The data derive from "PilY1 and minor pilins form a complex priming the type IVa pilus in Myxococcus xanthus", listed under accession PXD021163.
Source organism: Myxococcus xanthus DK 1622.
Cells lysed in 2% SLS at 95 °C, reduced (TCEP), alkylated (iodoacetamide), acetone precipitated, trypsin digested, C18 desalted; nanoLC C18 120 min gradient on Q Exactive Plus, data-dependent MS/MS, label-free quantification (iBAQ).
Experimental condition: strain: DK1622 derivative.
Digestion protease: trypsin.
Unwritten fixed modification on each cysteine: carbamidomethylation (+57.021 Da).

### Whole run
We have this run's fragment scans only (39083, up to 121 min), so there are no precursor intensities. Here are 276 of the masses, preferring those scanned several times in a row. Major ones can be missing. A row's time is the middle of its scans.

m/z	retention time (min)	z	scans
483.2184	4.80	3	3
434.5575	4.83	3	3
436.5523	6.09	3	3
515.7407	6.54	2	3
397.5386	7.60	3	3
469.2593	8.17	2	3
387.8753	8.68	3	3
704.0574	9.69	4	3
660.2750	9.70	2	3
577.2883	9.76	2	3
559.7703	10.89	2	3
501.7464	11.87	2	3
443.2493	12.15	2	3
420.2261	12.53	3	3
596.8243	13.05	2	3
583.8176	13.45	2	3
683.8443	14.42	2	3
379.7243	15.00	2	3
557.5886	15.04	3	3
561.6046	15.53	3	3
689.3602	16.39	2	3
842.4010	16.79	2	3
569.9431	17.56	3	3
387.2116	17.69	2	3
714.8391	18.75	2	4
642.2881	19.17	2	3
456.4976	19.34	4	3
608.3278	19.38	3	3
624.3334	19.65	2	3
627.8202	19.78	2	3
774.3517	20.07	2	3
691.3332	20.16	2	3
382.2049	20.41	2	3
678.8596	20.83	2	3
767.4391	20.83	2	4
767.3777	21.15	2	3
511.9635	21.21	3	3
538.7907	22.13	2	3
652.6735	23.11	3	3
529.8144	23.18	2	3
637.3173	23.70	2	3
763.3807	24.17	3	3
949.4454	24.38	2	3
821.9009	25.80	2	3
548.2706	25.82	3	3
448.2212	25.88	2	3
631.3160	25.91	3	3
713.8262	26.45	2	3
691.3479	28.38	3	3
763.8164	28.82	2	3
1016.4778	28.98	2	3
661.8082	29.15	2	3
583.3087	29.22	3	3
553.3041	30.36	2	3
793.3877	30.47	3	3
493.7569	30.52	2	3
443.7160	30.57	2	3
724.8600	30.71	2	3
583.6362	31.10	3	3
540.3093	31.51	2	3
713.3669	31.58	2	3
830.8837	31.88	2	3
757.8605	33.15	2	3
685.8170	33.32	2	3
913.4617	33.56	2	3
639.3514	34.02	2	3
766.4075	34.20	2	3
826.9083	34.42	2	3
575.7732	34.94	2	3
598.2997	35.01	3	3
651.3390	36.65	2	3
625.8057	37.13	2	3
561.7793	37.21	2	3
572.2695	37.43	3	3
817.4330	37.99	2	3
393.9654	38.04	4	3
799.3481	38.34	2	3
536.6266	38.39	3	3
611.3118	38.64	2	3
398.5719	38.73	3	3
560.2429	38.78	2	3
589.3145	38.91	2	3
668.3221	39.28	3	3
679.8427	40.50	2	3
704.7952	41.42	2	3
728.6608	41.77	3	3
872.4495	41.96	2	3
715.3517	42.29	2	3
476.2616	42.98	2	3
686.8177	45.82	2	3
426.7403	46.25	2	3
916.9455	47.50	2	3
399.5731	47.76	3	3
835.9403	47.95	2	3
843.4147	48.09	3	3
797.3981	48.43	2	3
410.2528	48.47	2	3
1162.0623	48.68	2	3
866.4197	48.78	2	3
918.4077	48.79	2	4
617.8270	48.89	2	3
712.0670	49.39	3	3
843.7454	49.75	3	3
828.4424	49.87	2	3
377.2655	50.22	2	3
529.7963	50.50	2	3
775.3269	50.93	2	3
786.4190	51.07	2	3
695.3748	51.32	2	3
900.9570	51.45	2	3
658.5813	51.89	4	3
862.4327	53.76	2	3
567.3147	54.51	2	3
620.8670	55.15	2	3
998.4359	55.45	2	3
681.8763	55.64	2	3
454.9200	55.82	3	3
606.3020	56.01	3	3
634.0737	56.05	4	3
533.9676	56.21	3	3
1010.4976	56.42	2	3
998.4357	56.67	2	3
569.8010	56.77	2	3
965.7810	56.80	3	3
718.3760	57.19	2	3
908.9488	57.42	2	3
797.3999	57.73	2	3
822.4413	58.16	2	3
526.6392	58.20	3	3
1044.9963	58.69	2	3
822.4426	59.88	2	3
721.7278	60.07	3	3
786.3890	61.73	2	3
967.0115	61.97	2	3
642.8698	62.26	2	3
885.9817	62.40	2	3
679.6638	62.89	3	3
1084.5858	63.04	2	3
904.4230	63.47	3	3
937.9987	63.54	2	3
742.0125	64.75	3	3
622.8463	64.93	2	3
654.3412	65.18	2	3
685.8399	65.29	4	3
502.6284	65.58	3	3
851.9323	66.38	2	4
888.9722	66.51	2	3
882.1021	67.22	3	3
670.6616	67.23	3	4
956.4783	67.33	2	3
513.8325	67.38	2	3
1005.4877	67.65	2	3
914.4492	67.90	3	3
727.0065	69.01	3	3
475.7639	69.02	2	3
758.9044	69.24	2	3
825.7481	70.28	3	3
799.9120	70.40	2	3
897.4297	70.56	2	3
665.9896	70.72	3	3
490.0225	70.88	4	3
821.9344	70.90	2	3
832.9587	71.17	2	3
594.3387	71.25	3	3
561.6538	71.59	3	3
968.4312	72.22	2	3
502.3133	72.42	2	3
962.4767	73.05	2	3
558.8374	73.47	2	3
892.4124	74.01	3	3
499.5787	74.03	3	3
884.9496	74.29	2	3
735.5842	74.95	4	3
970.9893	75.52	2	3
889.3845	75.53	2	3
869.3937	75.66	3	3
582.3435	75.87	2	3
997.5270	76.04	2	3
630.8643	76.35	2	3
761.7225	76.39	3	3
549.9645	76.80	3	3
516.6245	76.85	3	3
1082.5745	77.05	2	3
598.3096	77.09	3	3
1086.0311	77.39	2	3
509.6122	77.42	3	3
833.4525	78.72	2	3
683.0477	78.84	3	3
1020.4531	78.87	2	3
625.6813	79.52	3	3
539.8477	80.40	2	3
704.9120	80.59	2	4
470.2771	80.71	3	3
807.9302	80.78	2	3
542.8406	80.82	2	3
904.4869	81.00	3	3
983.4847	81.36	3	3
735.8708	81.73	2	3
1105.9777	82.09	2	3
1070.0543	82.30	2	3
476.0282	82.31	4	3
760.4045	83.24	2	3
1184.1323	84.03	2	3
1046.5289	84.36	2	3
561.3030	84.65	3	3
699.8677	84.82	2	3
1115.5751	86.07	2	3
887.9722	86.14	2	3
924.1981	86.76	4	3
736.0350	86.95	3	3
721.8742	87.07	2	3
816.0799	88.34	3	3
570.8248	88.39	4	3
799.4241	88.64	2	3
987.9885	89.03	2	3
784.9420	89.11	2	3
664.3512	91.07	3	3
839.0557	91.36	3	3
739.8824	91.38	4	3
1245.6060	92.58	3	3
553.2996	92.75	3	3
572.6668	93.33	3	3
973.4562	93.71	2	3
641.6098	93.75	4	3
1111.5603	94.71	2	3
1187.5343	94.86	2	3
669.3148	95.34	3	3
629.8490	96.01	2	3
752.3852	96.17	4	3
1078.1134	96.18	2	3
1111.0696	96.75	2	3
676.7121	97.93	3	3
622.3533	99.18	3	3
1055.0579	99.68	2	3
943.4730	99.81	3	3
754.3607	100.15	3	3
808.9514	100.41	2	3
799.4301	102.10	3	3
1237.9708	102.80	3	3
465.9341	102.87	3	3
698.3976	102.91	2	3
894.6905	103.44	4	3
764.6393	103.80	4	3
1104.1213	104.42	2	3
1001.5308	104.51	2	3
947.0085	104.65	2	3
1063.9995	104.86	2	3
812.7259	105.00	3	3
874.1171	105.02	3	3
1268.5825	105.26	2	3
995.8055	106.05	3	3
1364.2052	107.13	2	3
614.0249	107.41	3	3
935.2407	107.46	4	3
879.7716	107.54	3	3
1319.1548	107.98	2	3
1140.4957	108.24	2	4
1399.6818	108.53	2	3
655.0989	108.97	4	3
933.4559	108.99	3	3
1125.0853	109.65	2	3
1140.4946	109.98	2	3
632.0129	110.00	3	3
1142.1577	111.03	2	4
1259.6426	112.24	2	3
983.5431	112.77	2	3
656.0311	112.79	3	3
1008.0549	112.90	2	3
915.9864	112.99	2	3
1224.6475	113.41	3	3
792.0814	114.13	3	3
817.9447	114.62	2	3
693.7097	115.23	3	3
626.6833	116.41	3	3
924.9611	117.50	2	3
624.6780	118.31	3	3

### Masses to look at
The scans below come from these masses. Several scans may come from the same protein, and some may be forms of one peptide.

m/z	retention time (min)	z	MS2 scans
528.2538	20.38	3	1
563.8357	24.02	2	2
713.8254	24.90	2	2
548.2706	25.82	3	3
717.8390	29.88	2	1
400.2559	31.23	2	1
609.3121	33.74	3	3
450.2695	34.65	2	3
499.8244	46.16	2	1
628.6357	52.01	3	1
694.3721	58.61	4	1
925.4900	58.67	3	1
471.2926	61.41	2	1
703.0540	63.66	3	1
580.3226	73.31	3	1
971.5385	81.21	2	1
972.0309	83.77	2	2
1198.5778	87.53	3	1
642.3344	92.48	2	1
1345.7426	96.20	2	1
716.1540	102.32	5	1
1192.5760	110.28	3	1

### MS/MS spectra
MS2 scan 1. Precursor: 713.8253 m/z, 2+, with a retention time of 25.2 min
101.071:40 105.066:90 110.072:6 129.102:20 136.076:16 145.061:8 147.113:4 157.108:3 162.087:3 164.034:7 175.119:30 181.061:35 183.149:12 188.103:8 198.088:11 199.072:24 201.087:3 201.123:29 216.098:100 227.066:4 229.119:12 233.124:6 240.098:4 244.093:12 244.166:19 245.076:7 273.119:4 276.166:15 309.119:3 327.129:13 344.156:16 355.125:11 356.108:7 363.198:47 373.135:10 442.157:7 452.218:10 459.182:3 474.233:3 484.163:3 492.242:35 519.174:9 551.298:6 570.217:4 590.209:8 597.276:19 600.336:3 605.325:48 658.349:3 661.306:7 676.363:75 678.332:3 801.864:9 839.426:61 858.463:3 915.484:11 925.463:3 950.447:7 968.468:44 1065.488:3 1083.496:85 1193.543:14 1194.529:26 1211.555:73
Sequences that fit:
1. SQQDEYALESTR 99%
Explained peaks: immonium Q = 101.071, immonium Y = 136.076, y1-H2O = 157.108, y1 = 175.119, a2 = 188.103, b2-H2O = 198.088, b2-NH3 = 199.072, b2 = 216.098, internal DE-H2O = 227.066, internal QD = 244.093, internal DE = 245.076, y2 = 276.166, b3-NH3 = 327.129, b3 = 344.156, internal QDE-H2O = 355.125, y3 = 363.198, internal QDE = 373.135, b4-NH3 = 442.157, b4 = 459.182, y4-H2O = 474.233, y4 = 492.242, b5-H2O = 570.217, y10-H2O++ = 597.276, y5 = 605.325, y6-H2O = 658.349, y11-H2O++ = 661.306, y6 = 676.363, y7 = 839.426, y8 = 968.468, y9-H2O = 1065.488, y9 = 1083.496, y10-H2O = 1193.543, y10-NH3 = 1194.529, y10 = 1211.555

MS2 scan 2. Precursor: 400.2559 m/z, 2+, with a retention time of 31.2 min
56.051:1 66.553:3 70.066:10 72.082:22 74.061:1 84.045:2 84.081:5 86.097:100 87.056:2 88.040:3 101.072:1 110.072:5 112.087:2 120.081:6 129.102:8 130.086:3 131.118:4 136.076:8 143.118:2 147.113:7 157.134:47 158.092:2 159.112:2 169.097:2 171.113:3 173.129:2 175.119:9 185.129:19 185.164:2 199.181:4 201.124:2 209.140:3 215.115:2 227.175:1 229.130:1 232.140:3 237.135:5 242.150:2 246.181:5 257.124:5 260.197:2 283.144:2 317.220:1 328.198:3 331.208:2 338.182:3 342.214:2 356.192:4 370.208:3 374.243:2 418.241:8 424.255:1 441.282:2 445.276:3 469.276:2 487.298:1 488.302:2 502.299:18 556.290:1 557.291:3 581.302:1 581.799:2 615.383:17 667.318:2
Sequences that fit:
1. ALLGAGAVK 99%
Explained peaks: immonium V = 72.082, immonium K-NH3 = 84.081, immonium L/I = 86.097, y1-H2O = 129.102, y1-NH3 = 130.086, internal LG-CO = 143.118, y1 = 147.113, a2 = 157.134, internal LG = 171.113, b2 = 185.129, internal LL-CO = 199.181, internal LL = 227.175, internal LGA = 242.150, y2 = 246.181, internal GAGA = 257.124, y3 = 317.220, y4 = 374.243, y5 = 445.276, y6 = 502.299, y7 = 615.383

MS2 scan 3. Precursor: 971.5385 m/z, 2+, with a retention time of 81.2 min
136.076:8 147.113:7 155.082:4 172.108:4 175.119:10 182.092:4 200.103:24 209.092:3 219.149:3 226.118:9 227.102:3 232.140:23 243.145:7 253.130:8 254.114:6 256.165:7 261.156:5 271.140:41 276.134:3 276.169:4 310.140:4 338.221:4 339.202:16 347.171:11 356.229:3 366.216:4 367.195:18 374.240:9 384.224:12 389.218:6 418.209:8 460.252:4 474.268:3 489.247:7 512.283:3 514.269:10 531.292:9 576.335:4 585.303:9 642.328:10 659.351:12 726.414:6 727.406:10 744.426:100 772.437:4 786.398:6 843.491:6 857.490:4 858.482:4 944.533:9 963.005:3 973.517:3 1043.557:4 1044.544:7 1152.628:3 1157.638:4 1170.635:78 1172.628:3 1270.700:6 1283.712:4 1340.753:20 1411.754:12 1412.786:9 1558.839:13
Sequences that fit:
1. QAAIFAGLPETVPATTLNK 99%
Explained peaks: y1 = 147.113, a2 = 172.108, b2-H2O = 182.092, b2 = 200.103, internal PE-H2O = 209.092, internal PE = 227.102, a3 = 243.145, b3-H2O = 253.130, b3-NH3 = 254.114, internal AAI = 256.165, y2 = 261.156, b3 = 271.140, internal FAG = 276.134, internal AGLP = 339.202, y3-H2O = 356.229, b4-H2O = 366.216, b4-NH3 = 367.195, y3 = 374.240, b4 = 384.224, internal IFAG = 389.218, b5-NH3 = 514.269, b5 = 531.292, y5 = 576.335, b6-NH3 = 585.303, b7-NH3 = 642.328, b7 = 659.351, y7-H2O = 726.414, y7 = 744.426, b8 = 772.437, y8 = 843.491, y9 = 944.533, y11-H2O = 1152.628, y11 = 1170.635, y12 = 1283.712, y13 = 1340.753, y15 = 1558.839

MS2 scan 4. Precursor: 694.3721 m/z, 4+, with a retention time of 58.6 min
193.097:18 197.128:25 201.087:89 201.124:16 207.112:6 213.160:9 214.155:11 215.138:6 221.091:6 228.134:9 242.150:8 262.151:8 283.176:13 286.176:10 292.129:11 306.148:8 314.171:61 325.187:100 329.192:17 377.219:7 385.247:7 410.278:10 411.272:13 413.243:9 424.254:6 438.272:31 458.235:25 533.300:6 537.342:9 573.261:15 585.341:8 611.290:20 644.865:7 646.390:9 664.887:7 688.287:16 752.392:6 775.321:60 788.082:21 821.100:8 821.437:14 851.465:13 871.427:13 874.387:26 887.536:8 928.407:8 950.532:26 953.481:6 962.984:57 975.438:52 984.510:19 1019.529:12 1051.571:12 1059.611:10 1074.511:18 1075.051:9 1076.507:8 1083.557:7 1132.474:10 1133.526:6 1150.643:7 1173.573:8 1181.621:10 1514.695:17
Sequences that fit:
1. AEIVPVQIPGKKPEDVVTVSDDEGPR 99%
Explained peaks: internal VP = 197.128, b2 = 201.087, internal VT = 201.124, internal IV = 213.160, internal QI-CO = 214.155, internal VQ = 228.134, internal QI = 242.150, internal PGK = 283.176, a3 = 286.176, b3 = 314.171, internal PVQ = 325.187, y3 = 329.192, a4 = 385.247, internal PGKK = 411.272, b4 = 413.243, internal VPVQ = 424.254, internal PVQI = 438.272, y4 = 458.235, y5 = 573.261, y6 = 688.287, y7 = 775.321, y22+++ = 788.082, y23+++ = 821.100, y23+++ iso1 = 821.437, y8 = 874.387, y18++ = 962.984, y9 = 975.438, y19++ = 1019.529, y10 = 1074.511, y20-NH3++ = 1075.051, y20++ = 1083.557, y11 = 1173.573, y22++ = 1181.621, y14 = 1514.695

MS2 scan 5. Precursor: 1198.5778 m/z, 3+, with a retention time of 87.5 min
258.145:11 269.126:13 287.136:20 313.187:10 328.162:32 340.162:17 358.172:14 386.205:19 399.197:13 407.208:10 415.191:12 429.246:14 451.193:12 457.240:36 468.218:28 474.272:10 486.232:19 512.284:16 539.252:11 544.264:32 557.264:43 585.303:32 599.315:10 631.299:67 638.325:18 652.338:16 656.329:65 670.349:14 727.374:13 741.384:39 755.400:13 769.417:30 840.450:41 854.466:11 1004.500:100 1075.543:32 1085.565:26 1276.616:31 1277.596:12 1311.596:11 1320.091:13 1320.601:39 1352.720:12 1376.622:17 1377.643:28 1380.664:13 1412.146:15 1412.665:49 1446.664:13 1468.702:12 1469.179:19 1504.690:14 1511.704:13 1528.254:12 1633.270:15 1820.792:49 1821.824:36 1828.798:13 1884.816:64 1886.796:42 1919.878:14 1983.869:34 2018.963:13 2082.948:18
Sequences that fit:
1. AVSAGAQAIALGDADVVVVGGMESM[+15.9949]SNAPYISHTMR via the M+2 peak 50%
2. AVSAGAQAIALGDADVVVVGGM[+15.9949]ESMSNAPYISHTMR via the M+2 peak 40%
Explained peaks for the leading candidate: b3 = 258.145, internal SAGA = 287.136, internal QAI = 313.187, internal AGAQ = 328.162, b5 = 386.205, y3 = 407.208, a6 = 429.246, b6 = 457.240, y4 = 544.264, b7 = 585.303, y5 = 631.299, b8-H2O = 638.325, b8 = 656.329, b9 = 769.417, b10 = 840.450, y8 = 1004.500, y9 = 1075.543, y11 = 1276.616, y25-NH3++ = 1311.596, y25++ = 1320.091, y25++ iso1 = 1320.601, y26++ = 1376.622, y27++ = 1412.146, y28++ = 1468.702, y17 = 1884.816, y18-CH4SO = 1919.878, y18 = 1983.869, y19 = 2082.948

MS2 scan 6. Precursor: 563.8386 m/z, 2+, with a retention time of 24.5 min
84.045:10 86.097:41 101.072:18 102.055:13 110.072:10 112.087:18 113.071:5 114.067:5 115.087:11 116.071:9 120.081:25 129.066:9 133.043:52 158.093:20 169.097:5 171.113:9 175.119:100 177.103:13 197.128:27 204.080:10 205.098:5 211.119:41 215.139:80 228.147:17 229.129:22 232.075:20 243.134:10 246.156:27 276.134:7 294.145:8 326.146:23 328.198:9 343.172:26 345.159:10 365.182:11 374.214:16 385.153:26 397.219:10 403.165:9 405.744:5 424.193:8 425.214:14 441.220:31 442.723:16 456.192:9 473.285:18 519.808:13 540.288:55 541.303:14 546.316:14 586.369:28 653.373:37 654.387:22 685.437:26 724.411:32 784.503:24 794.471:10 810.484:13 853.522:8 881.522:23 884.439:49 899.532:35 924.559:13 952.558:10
Sequences that fit:
1. ARDVVIVGAAR 99%
Explained peaks: immonium L/I = 86.097, internal GA-CO = 101.072, immonium R-NH3 = 112.087, internal GA = 129.066, y1-NH3 = 158.093, y1 = 175.119, b2-NH3 = 211.119, b2 = 228.147, y2-NH3 = 229.129, y2 = 246.156, b3-NH3 = 326.146, b3 = 343.172, y4 = 374.214, b8++ = 405.744, b4-NH3 = 425.214, y5 = 473.285, y10-NH3++ = 519.808, b5 = 541.303, y6 = 586.369, b6 = 654.387, y7 = 685.437, y8 = 784.503, b8 = 810.484, a9 = 853.522, b9 = 881.522, y9 = 899.532, a10 = 924.559, b10 = 952.558
Probable co-eluting peptide: EICAIVHER, 2+, precursor 563.79. Ions: b2 = 243.134, b3 = 403.165, y3 = 441.220, y4 = 540.288, y5 = 653.373, y6 = 724.411, y7 = 884.439

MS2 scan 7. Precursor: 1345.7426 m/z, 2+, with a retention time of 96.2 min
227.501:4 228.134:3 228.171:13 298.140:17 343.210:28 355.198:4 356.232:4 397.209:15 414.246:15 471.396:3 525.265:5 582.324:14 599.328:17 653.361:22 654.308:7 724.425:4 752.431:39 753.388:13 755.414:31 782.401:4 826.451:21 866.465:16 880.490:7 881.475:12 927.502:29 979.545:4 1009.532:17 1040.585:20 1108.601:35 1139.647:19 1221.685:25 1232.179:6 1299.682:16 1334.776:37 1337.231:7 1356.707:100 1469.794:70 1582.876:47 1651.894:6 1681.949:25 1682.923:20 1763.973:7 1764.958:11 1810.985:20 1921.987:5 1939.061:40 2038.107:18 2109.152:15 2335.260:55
Sequences that fit:
1. AGVKPEAVQEVILGCVLTAGVGQAPAR 99%
Explained peaks: b3 = 228.134, internal VK = 228.171, internal PEA = 298.140, y3 = 343.210, internal KPE = 355.198, b4 = 356.232, internal PEAV = 397.209, y4 = 414.246, internal PEAVQ = 525.265, b6 = 582.324, y6 = 599.328, b7 = 653.361, internal PEAVQE = 654.308, b8 = 752.431, y8 = 755.414, y9 = 826.451, b9 = 880.490, y10 = 927.502, b10 = 1009.532, y11 = 1040.585, b11 = 1108.601, y12 = 1139.647, b12 = 1221.685, y24++ = 1232.179, y13 = 1299.682, b13 = 1334.776, parent-NH3++ = 1337.231, y14 = 1356.707, y15 = 1469.794, y16 = 1582.876, y17 = 1681.949, b17 = 1763.973, y18 = 1810.985, y19 = 1939.061, y20 = 2038.107, y21 = 2109.152, y23 = 2335.260

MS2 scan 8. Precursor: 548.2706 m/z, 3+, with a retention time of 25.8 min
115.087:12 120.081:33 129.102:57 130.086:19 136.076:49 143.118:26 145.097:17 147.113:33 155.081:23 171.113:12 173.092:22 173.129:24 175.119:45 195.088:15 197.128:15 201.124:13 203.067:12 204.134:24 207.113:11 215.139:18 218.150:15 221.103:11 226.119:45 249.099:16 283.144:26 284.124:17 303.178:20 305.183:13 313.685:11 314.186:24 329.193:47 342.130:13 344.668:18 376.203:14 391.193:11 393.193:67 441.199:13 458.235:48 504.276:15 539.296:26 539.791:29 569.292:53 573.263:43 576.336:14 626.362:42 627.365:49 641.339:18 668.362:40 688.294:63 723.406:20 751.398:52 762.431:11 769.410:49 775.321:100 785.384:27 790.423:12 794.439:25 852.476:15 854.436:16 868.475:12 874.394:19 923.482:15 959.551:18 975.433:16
Relative to scan 4, this peptide measures about 1131.67 Da lighter. Recurring here: that scan's y3, y4, y5, y6, y7, y8 and y9.
Sequences that fit:
1. KPEDVVTVSDDEGPR 99%
Explained peaks: y1 = 175.119, internal EGP = 284.124, y3 = 329.193, internal PED = 342.130, b7-H2O++ = 376.203, internal PEDV = 441.199, y4 = 458.235, b5 = 569.292, y5 = 573.263, b6 = 668.362, y6 = 688.294, b7-H2O = 751.398, b7 = 769.410, y7 = 775.321, b8 = 868.475, y8 = 874.394, y9 = 975.433
Probable co-eluting peptide: ATEAFSATVAK, 2+, precursor 548.29. Ions: y1 = 147.113, b2 = 173.092, y2 = 218.150, y6 = 576.336, y7 = 723.406, y8 = 794.439, y9 = 923.482

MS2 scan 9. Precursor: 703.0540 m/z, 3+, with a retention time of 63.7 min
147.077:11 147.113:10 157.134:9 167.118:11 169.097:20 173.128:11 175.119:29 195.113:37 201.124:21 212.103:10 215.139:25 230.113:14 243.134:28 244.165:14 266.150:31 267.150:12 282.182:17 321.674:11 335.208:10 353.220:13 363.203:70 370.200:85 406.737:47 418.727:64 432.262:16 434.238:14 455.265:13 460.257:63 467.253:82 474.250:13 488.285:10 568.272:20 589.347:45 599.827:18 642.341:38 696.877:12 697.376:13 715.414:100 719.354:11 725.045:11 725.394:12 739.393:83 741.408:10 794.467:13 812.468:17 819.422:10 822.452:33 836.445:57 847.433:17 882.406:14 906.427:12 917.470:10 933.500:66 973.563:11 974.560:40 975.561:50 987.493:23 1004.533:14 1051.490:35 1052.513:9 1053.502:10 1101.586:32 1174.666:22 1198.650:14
Sequences that fit:
1. APIAPPPAPPPPAPPPPAPAMR 99%
Explained peaks: internal PP-CO = 167.118, b2 = 169.097, y1 = 175.119, internal PP = 195.113, internal APP = 266.150, b3 = 282.182, y6++ = 321.674, b4-H2O = 335.208, b4 = 353.220, internal APPP = 363.203, y7++ = 370.200, y8++ = 418.727, b5-H2O = 432.262, internal PPAPA = 434.238, internal PPPAP = 460.257, y9++ = 467.253, y4 = 474.250, y12++ = 599.827, y6 = 642.341, y14++ = 696.877, parent-NH3+++ = 697.376, b8 = 715.414, y7 = 739.393, b9 = 812.468, y8-NH3 = 819.422, y8 = 836.445, y9 = 933.500, y10 = 1004.533, y11 = 1101.586, b13 = 1174.666, y12 = 1198.650

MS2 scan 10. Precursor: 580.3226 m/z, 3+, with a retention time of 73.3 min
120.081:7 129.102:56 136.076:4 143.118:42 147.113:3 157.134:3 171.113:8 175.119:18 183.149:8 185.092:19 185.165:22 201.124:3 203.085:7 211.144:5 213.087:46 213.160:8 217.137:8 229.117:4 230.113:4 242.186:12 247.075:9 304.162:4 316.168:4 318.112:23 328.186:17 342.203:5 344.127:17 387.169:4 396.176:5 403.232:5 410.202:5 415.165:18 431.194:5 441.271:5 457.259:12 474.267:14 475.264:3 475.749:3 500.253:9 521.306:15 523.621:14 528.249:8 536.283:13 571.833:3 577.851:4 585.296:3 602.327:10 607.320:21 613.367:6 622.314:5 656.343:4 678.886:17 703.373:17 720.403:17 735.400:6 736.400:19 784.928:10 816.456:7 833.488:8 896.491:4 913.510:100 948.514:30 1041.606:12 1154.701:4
Sequences that fit:
1. GLPDMALKPLTQAVER 99%
Explained peaks: a2 = 143.118, b2 = 171.113, y1 = 175.119, internal LP-CO = 183.149, internal PD-CO = 185.092, internal VE-CO = 201.124, internal MA = 203.085, internal LP = 211.144, internal PD = 213.087, internal VE = 229.117, internal TQ = 230.113, internal LK = 242.186, internal DM = 247.075, y2 = 304.162, internal MAL = 316.168, internal DMA = 318.112, internal PDM = 344.127, y3 = 403.232, internal PDMA = 415.165, internal DMAL = 431.194, y8++ = 457.259, y4 = 474.267, y9++ = 521.306, y14+++ = 523.621, internal PDMAL = 528.249, y10++ = 577.851, y5-NH3 = 585.296, y5 = 602.327, y11++ = 613.367, internal PDMALK = 656.343, y12++ = 678.886, y6 = 703.373, y13++ = 736.400, y14++ = 784.928, y7 = 816.456, y8-NH3 = 896.491, y8 = 913.510, y9 = 1041.606
Probable co-eluting peptide: VIDLLAPYTR, 2+, precursor 580.84. Ions: b2 = 213.160, b3 = 328.186, b4 = 441.271, y4 = 536.283, y5 = 607.320, y6 = 720.403, y7 = 833.488, y8 = 948.514

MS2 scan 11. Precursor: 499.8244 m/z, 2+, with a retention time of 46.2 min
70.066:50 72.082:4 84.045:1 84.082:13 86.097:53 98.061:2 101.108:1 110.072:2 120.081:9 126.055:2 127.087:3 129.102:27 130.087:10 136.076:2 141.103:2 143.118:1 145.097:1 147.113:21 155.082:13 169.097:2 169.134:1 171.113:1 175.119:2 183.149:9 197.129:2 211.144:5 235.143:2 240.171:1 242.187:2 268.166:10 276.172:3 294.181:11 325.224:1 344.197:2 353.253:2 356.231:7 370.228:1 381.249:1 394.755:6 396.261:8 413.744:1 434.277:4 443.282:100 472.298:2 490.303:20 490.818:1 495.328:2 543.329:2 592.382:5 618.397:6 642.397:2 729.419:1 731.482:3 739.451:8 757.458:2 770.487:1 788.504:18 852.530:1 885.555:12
Sequences that fit:
1. IPGLKPVFK 99%
Explained peaks: immonium P = 70.066, immonium V = 72.082, immonium K-NH3 = 84.082, immonium L/I = 86.097, immonium K = 101.108, immonium F = 120.081, internal PG-CO = 127.087, y1-H2O = 129.102, y1-NH3 = 130.087, internal GL-CO = 143.118, y1 = 147.113, internal PG = 155.082, internal PV-CO = 169.134, internal GL = 171.113, a2 = 183.149, internal PV = 197.129, b2 = 211.144, a3 = 240.171, internal LK = 242.187, b3 = 268.166, y2-H2O = 276.172, y2 = 294.181, internal KPV = 325.224, internal PVF = 344.197, a4 = 353.253, b4 = 381.249, y7++ = 394.755, internal PGLK = 396.261, y8++ = 443.282, y4 = 490.303, parent-H2O++ = 490.818, internal PGLKPV = 592.382, y5 = 618.397, y6 = 731.482, y7 = 788.504, b8 = 852.530, y8 = 885.555

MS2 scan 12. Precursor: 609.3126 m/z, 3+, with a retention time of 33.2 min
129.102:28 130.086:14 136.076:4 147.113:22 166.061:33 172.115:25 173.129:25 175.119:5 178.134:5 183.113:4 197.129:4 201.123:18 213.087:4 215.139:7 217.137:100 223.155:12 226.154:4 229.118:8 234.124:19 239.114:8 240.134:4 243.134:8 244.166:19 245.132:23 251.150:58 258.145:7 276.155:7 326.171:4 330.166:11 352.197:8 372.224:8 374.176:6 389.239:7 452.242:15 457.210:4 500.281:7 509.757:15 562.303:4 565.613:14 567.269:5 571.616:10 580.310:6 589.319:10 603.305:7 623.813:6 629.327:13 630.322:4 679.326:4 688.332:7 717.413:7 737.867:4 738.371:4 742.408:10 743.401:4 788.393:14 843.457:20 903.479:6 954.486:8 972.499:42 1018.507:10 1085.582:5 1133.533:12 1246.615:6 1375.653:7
Sequences that fit: no reliable match

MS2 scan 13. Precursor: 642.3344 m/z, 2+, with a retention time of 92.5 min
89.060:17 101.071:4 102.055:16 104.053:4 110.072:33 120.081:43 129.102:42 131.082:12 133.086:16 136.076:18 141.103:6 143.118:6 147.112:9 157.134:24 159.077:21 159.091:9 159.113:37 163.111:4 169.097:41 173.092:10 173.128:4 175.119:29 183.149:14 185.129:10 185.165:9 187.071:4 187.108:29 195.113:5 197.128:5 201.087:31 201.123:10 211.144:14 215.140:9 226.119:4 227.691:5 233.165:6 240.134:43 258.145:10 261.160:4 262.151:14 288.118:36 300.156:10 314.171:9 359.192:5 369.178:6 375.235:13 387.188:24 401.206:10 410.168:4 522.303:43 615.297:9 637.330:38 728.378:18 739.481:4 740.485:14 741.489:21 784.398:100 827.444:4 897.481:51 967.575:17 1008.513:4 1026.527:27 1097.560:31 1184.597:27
Sequences that fit:
1. VSAEIFDFLSR 99%
Explained peaks: immonium E = 102.055, immonium F = 120.081, internal SA-CO = 131.082, internal SA = 159.077, a2 = 159.113, b2-H2O = 169.097, internal AE-CO = 173.092, internal LS-CO = 173.128, y1 = 175.119, b2 = 187.108, internal AE = 201.087, internal LS = 201.123, internal IF-CO = 233.165, b3-H2O = 240.134, b3 = 258.145, internal IF = 261.160, y2 = 262.151, internal SAE = 288.118, internal AEI = 314.171, a4 = 359.192, b4-H2O = 369.178, y3 = 375.235, b4 = 387.188, internal SAEI = 401.206, internal FDF = 410.168, y4 = 522.303, y5 = 637.330, y6 = 784.398, y7 = 897.481, y8-H2O = 1008.513, y8 = 1026.527, y9 = 1097.560, y10 = 1184.597

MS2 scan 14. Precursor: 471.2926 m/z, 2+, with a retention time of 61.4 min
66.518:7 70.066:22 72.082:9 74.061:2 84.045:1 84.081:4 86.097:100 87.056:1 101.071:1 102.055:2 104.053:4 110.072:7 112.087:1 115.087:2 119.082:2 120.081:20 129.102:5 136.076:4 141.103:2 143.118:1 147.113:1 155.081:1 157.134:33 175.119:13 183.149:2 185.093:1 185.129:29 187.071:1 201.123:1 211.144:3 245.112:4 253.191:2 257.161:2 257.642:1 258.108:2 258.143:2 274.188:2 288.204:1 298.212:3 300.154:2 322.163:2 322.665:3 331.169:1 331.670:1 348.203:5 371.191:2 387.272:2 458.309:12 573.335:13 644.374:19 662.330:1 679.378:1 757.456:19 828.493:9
Sequences that fit:
1. LALADALVR 99%
Explained peaks: immonium V = 72.082, immonium L/I = 86.097, immonium R-NH3 = 112.087, a2 = 157.134, y1 = 175.119, b2 = 185.129, internal AD = 187.071, y2-NH3 = 257.161, internal ADA = 258.108, y2 = 274.188, b3 = 298.212, internal LAD = 300.154, internal ALAD = 371.191, y3 = 387.272, y4 = 458.309, y5 = 573.335, y6 = 644.374, y7 = 757.456, y8 = 828.493

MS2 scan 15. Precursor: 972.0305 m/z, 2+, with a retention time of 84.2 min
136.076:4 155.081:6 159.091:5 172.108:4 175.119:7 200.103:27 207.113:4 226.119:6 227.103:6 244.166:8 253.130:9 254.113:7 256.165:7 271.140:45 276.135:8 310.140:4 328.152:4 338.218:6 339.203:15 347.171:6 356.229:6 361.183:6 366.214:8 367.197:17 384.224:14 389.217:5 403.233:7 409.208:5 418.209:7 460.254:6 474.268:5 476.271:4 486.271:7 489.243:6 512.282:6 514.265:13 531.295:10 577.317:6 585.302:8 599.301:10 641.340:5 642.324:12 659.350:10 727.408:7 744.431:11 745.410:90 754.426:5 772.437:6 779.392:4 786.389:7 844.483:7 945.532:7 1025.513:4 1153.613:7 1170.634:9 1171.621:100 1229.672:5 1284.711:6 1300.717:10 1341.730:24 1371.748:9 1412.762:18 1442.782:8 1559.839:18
Against scan 3, this peptide measures about 0.98 Da heavier. Shared peaks include scan 3's b2, b3, b4, b5, b7 and b8. Shifted by that mass: scan 3's y5 to 577.317, y7 to 745.410, y8 to 844.483, y9 to 945.532, y11 to 1171.621.
Sequences that fit:
1. QAAIFAGLPETVPATTLN[+0.9840]K 95%
Explained peaks: a2 = 172.108, b2 = 200.103, internal PE = 227.103, b3-H2O = 253.130, b3-NH3 = 254.113, internal AAI = 256.165, b3 = 271.140, internal FAG = 276.135, internal PET-H2O = 310.140, internal PET = 328.152, internal AGLP = 339.203, a4 = 356.229, b4-H2O = 366.214, b4-NH3 = 367.197, b4 = 384.224, internal IFAG = 389.217, internal AAIF = 403.233, y4 = 476.271, b5-NH3 = 514.265, b5 = 531.295, y5 = 577.317, b6-NH3 = 585.302, internal PATTLN[+0.9840] = 599.301, b7-H2O = 641.340, b7-NH3 = 642.324, b7 = 659.350, y7-H2O = 727.408, y7 = 745.410, b8-H2O = 754.426, b8 = 772.437, y8 = 844.483, y9 = 945.532, y11-H2O = 1153.613, y11 = 1171.621, y12 = 1284.711, y13 = 1341.730, y14 = 1412.762, y15 = 1559.839

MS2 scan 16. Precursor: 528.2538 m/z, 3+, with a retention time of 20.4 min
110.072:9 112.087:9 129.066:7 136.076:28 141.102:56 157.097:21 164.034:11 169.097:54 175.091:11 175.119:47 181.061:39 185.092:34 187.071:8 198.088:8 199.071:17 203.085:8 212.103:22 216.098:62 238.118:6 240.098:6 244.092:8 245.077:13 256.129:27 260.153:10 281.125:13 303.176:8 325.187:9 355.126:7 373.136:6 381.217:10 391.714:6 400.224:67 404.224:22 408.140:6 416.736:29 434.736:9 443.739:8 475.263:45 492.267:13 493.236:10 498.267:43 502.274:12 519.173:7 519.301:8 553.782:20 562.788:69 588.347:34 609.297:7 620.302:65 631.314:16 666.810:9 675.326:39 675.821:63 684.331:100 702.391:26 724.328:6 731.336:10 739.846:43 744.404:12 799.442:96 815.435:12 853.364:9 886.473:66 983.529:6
Compared with scan 1, this peptide measures about 156.10 Da heavier. Recurring here: scan 1's b2 and y1. Moved by the same mass: scan 1's y3 to 519.301 (y4 here).
Sequences that fit:
1. SQQDEYALESTRR 99%
Explained peaks: immonium R-NH3 = 112.087, immonium Y = 136.076, y1 = 175.119, b2-H2O = 198.088, b2-NH3 = 199.071, b2 = 216.098, internal QD = 244.092, internal DE = 245.077, y4++ = 260.153, internal QDE-H2O = 355.126, internal QDE = 373.136, y6++ = 381.217, internal DEY = 408.140, y7++ = 416.736, y8++ = 498.267, y4-NH3 = 502.274, y4 = 519.301, y9-H2O++ = 553.782, y9++ = 562.788, y10++ = 620.302, y5-NH3 = 631.314, y11-H2O++ = 675.326, y11-NH3++ = 675.821, y11++ = 684.331, y12-NH3++ = 739.846, y6-NH3 = 744.404, y7-NH3 = 815.435

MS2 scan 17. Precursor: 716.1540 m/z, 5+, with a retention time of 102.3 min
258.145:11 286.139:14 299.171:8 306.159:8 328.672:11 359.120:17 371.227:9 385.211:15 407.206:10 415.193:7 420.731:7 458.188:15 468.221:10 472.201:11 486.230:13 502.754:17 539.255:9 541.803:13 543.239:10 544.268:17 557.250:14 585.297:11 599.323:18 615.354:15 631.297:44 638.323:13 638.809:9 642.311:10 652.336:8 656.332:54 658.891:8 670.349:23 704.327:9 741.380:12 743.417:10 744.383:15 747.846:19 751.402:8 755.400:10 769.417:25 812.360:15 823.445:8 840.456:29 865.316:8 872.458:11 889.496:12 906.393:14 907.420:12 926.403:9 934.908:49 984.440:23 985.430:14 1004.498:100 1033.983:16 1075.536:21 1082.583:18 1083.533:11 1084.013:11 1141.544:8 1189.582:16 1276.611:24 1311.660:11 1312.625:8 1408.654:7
Sequences that fit:
1. AVSAGAQAIALGDADVVVVGGMESMSNAPYISHTMR via the M+1 peak 99%
Explained peaks: b3 = 258.145, internal LGD = 286.139, y2 = 306.159, internal GDAD = 359.120, internal ADVV = 385.211, y3 = 407.206, y8++ = 502.754, y4 = 544.268, b7 = 585.297, y5 = 631.297, b8-H2O = 638.323, y11++ = 638.809, b8 = 656.332, y12++ = 704.327, y6 = 744.383, y13++ = 747.846, b9-H2O = 751.402, b9 = 769.417, y14++ = 812.360, b10 = 840.456, y16++ = 906.393, y17-NH3++ = 926.403, y17++ = 934.908, y18++ = 984.440, y8 = 1004.498, y19++ = 1033.983, y9 = 1075.536, y10 = 1189.582, y11 = 1276.611, b15 = 1311.660

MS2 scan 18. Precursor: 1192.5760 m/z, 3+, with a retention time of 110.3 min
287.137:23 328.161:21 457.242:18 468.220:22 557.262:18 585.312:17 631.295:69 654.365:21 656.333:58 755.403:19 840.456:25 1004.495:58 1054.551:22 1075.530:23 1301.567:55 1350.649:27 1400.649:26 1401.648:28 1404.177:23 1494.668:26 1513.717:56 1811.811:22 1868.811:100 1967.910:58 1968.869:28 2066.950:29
Sequences that fit:
1. AVSAGAQAIALGDADVVVVGGMESMSNAPYISHTMR 90%
Explained peaks: internal SAGA = 287.137, internal AGAQ = 328.161, b6 = 457.242, y5 = 631.295, b8 = 656.333, b10 = 840.456, y8 = 1004.495, y9 = 1075.530, y27++ = 1404.177, y13 = 1494.668, y16 = 1811.811, y17 = 1868.811, y18 = 1967.910, y19 = 2066.950

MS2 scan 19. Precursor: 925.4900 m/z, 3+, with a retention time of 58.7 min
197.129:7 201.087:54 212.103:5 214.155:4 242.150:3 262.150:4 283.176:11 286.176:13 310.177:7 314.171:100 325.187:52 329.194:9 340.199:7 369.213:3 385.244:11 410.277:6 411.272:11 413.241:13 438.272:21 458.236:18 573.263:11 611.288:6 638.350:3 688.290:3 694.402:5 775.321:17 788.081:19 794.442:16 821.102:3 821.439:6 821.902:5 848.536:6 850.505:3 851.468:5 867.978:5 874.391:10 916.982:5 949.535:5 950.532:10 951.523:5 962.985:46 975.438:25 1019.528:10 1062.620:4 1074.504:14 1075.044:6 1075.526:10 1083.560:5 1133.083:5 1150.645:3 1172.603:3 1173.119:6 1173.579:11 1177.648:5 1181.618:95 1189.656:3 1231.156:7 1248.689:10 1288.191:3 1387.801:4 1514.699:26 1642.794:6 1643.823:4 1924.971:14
The same neutral mass as scan 4, at another charge and at about the same time. Shared peaks include that scan's y10, y11, y14, y18++, y19++, y20++, y22++ and y23+++.
Sequences that fit:
1. AEIVPVQIPGKKPEDVVTVSDDEGPR 99%
Explained peaks: internal VP = 197.129, b2 = 201.087, internal QI-CO = 214.155, internal QI = 242.150, internal PGK = 283.176, a3 = 286.176, b3 = 314.171, internal PVQ = 325.187, y3 = 329.194, a4 = 385.244, internal PGKK = 411.272, b4 = 413.241, internal PVQI = 438.272, y4 = 458.236, y5 = 573.263, y6 = 688.290, y7 = 775.321, y23+++ = 821.102, y23+++ iso1 = 821.439, y15++ = 821.902, b8 = 850.505, y8 = 874.391, y18++ = 962.985, y9 = 975.438, y19++ = 1019.528, y10 = 1074.504, y20-NH3++ = 1075.044, y20++ = 1083.560, y21++ = 1133.083, y22-H2O++ = 1172.603, y11 = 1173.579, y22++ = 1181.618, y23++ = 1231.156, y14 = 1514.699, y15 = 1642.794, y18 = 1924.971
Probable co-eluting peptide: DFPNKADLGTTGPIIYK, 2+, precursor 925.49. Ions: y2 = 310.177, y9 = 949.535, y10 = 1062.620, y11 = 1177.648, y12 = 1248.689

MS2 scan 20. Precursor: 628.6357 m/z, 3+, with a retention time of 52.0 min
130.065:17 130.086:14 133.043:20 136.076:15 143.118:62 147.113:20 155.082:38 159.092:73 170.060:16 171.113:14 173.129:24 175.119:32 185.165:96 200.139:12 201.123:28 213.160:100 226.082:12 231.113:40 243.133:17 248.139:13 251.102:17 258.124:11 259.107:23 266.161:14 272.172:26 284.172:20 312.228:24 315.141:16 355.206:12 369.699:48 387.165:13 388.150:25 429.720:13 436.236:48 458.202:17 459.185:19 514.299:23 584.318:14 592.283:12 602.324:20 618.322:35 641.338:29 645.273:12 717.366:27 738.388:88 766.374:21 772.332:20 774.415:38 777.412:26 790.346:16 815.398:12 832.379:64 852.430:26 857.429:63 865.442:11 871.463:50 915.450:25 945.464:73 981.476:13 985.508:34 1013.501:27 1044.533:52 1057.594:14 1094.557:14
Sequences that fit:
1. QFEAWQLENPGSAAAHK 90%
Explained peaks: y1-NH3 = 130.086, y1 = 147.113, immonium W = 159.092, a2 = 248.139, b2-H2O = 258.124, b2-NH3 = 259.107, y2-H2O = 266.161, y2 = 284.172, y3 = 355.206, y8++ = 369.699, b3-H2O = 387.165, b3-NH3 = 388.150, b4-H2O = 458.202, b4-NH3 = 459.185, y6 = 584.318, y7 = 641.338, b5-NH3 = 645.273, y8 = 738.388, b6-H2O = 772.332, b6 = 790.346, y9 = 852.430, y10 = 981.476, y11 = 1094.557

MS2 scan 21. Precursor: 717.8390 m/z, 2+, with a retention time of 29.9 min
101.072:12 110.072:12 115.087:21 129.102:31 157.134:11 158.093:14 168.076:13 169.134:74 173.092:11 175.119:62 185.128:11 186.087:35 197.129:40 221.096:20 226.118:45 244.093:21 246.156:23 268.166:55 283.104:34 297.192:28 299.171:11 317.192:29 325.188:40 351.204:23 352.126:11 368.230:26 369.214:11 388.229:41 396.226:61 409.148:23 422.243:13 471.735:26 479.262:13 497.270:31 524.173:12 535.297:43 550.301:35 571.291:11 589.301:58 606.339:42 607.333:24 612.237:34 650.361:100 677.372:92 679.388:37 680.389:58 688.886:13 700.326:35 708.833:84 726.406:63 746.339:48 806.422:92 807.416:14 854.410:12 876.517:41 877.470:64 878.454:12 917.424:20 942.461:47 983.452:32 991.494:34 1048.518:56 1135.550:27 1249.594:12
Sequences that fit:
1. QGNSGNAEAAFAAAR 99%
Explained peaks: a1 = 101.072, a2 = 158.093, b2-H2O = 168.076, y1 = 175.119, b2 = 186.087, y2 = 246.156, b3-NH3 = 283.104, y3 = 317.192, y4 = 388.229, y5 = 535.297, y6 = 606.339, b7-NH3 = 612.237, y7 = 677.372, parent-H2O++ = 708.833, y8 = 806.422, y10 = 991.494, y11 = 1048.518, y12 = 1135.550, y13 = 1249.594
Probable co-eluting peptide: SAARPAAGGDEPMPVGDEGGGVR, 3+, precursor 718.34. Ions: y8 = 746.339, b10 = 854.410, y10 = 942.461, b11 = 983.452

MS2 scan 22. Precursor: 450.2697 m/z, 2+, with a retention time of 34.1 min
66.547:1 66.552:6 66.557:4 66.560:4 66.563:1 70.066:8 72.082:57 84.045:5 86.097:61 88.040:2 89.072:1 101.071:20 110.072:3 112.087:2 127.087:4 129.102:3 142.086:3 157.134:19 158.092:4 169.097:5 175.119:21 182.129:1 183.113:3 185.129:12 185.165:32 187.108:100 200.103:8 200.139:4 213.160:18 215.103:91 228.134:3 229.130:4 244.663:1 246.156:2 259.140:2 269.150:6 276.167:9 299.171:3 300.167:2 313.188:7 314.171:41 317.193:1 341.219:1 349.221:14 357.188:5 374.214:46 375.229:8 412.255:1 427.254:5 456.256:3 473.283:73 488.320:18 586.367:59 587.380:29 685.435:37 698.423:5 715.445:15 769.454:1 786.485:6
Compared with scan 6, the neutral mass is about 227.14 Da lighter. Recurring here: scan 6's y1, y2, y4, y5, y6 and y7. Moved by the same mass: scan 6's b5 to 314.171 (b3 here), b6 to 427.254 (b4 here).
Sequences that fit:
1. DVVIVGAAR 99%
Explained peaks: immonium V = 72.082, immonium L/I = 86.097, a1 = 88.040, immonium R-NH3 = 112.087, y1-NH3 = 158.092, y1 = 175.119, internal VI-CO = 185.165, a2 = 187.108, internal GAA = 200.103, internal VI = 213.160, b2 = 215.103, internal VGA = 228.134, y2-NH3 = 229.130, y2 = 246.156, internal VGAA = 299.171, y3-NH3 = 300.167, b3 = 314.171, y3 = 317.193, internal IVGA = 341.219, y4-NH3 = 357.188, y4 = 374.214, b4 = 427.254, y5-NH3 = 456.256, y5 = 473.283, y6 = 586.367, y7 = 685.435
Probable co-eluting peptide: LAQVLVTR, 2+, precursor 450.29. Ions: b2 = 185.129, y2 = 276.167, b3 = 313.188, b4 = 412.255, y4 = 488.320, y6 = 715.445, y7 = 786.485

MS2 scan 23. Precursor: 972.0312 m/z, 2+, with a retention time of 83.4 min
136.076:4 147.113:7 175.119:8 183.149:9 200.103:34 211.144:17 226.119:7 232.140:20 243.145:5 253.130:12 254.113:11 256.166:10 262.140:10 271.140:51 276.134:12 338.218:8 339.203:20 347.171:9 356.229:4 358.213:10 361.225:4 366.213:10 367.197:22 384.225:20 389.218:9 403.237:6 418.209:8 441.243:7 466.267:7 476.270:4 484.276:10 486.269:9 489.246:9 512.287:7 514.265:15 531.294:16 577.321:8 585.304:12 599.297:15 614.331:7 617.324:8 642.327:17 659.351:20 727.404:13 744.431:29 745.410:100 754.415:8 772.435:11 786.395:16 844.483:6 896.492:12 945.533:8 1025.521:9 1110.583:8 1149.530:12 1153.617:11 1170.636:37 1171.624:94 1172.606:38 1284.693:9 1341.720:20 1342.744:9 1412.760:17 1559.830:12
Same precursor as scan 15. Recurring here: that scan's y7, y8, y9, y11, y12, y13, y14 and y15.
Sequences that fit:
1. QAAIFAGLPETVPATTLN[+0.9840]K 98%
Explained peaks: y1 = 147.113, internal LP-CO = 183.149, b2 = 200.103, internal LP = 211.144, a3 = 243.145, b3-H2O = 253.130, b3-NH3 = 254.113, internal AAI = 256.166, y2 = 262.140, b3 = 271.140, internal FAG = 276.134, internal AGLP = 339.203, a4 = 356.229, b4-H2O = 366.213, b4-NH3 = 367.197, b4 = 384.225, internal IFAG = 389.218, internal AAIF = 403.237, y4 = 476.270, internal PATTL = 484.276, b5-NH3 = 514.265, b5 = 531.294, y5 = 577.321, b6-NH3 = 585.304, b7-NH3 = 642.327, b7 = 659.351, y7-H2O = 727.404, y7 = 745.410, b8-H2O = 754.415, b8 = 772.435, y8 = 844.483, y9 = 945.533, y11-H2O = 1153.617, y11 = 1171.624, y12 = 1284.693, y13 = 1341.720, y14 = 1412.760, y15 = 1559.830

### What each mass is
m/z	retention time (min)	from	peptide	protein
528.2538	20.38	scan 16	SQQDEYALESTRR	acetyl-CoA C-acetyltransferase (Q1D5V0)
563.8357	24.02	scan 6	ARDVVIVGAAR	acetyl-CoA C-acetyltransferase (Q1D5V0)
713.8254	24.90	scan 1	SQQDEYALESTR	acetyl-CoA C-acetyltransferase (Q1D5V0)
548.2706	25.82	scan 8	KPEDVVTVSDDEGPR	acetyl-CoA C-acetyltransferase (Q1D5V0)
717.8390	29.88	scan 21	QGNSGNAEAAFAAAR	TPR domain protein (Q1DAY7)
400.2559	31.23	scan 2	ALLGAGAVK	TPR domain protein (Q1DAY7)
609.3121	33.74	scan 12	not assigned	-
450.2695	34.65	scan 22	DVVIVGAAR	acetyl-CoA C-acetyltransferase (Q1D5V0)
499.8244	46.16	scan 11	IPGLKPVFK	acetyl-CoA C-acetyltransferase (Q1D5V0)
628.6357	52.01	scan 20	QFEAWQLENPGSAAAHK	TPR domain protein (Q1DAY7)
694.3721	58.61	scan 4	AEIVPVQIPGKKPEDVVTVSDDEGPR	acetyl-CoA C-acetyltransferase (Q1D5V0)
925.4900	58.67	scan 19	AEIVPVQIPGKKPEDVVTVSDDEGPR	acetyl-CoA C-acetyltransferase (Q1D5V0)
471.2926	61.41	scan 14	LALADALVR	TPR domain protein (Q1DAY7)
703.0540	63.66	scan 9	APIAPPPAPPPPAPPPPAPAMR	DnaJ domain protein (Q1CZM5)
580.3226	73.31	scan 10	GLPDMALKPLTQAVER	TPR domain protein (Q1DAY7)
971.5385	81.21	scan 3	QAAIFAGLPETVPATTLNK	acetyl-CoA C-acetyltransferase (Q1D5V0)
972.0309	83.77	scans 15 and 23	QAAIFAGLPETVPATTLN[+0.9840]K	acetyl-CoA C-acetyltransferase (Q1D5V0)
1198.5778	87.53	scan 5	AVSAGAQAIALGDADVVVVGGMESM[+15.9949]SNAPYISHTMR via the M+2 peak (site uncertain)	acetyl-CoA C-acetyltransferase (Q1D5V0)
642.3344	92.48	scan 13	VSAEIFDFLSR	DnaJ domain protein (Q1CZM5)
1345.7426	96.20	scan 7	AGVKPEAVQEVILGCVLTAGVGQAPAR	acetyl-CoA C-acetyltransferase (Q1D5V0)
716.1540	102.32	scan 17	AVSAGAQAIALGDADVVVVGGMESMSNAPYISHTMR via the M+1 peak	acetyl-CoA C-acetyltransferase (Q1D5V0)
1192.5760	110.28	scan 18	AVSAGAQAIALGDADVVVVGGMESMSNAPYISHTMR	acetyl-CoA C-acetyltransferase (Q1D5V0)

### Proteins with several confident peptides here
- Scans 1, 3, 4, 5, 6, 7, 8, 11, 15, 16, 17, 18, 19, 22 and 23: 10 peptides of acetyl-CoA C-acetyltransferase (MXAN_3791, Q1D5V0). These scans cover residues 2-12, 42-87, 95-130, 174-186, 198-223 and 230-238 of its 393 residues.
- Scans 2, 10, 14, 20 and 21: 5 peptides of TPR domain protein (MXAN_1948, Q1DAY7). These scans cover residues 1113-1128, 1155-1171, 1248-1262, 1314-1322 and 1377-1385 of its 1426 residues.
- Scans 9 and 13: 2 peptides of DnaJ domain protein (MXAN_6013, Q1CZM5). These scans cover residues 48-58 and 122-143 of its 271 residues.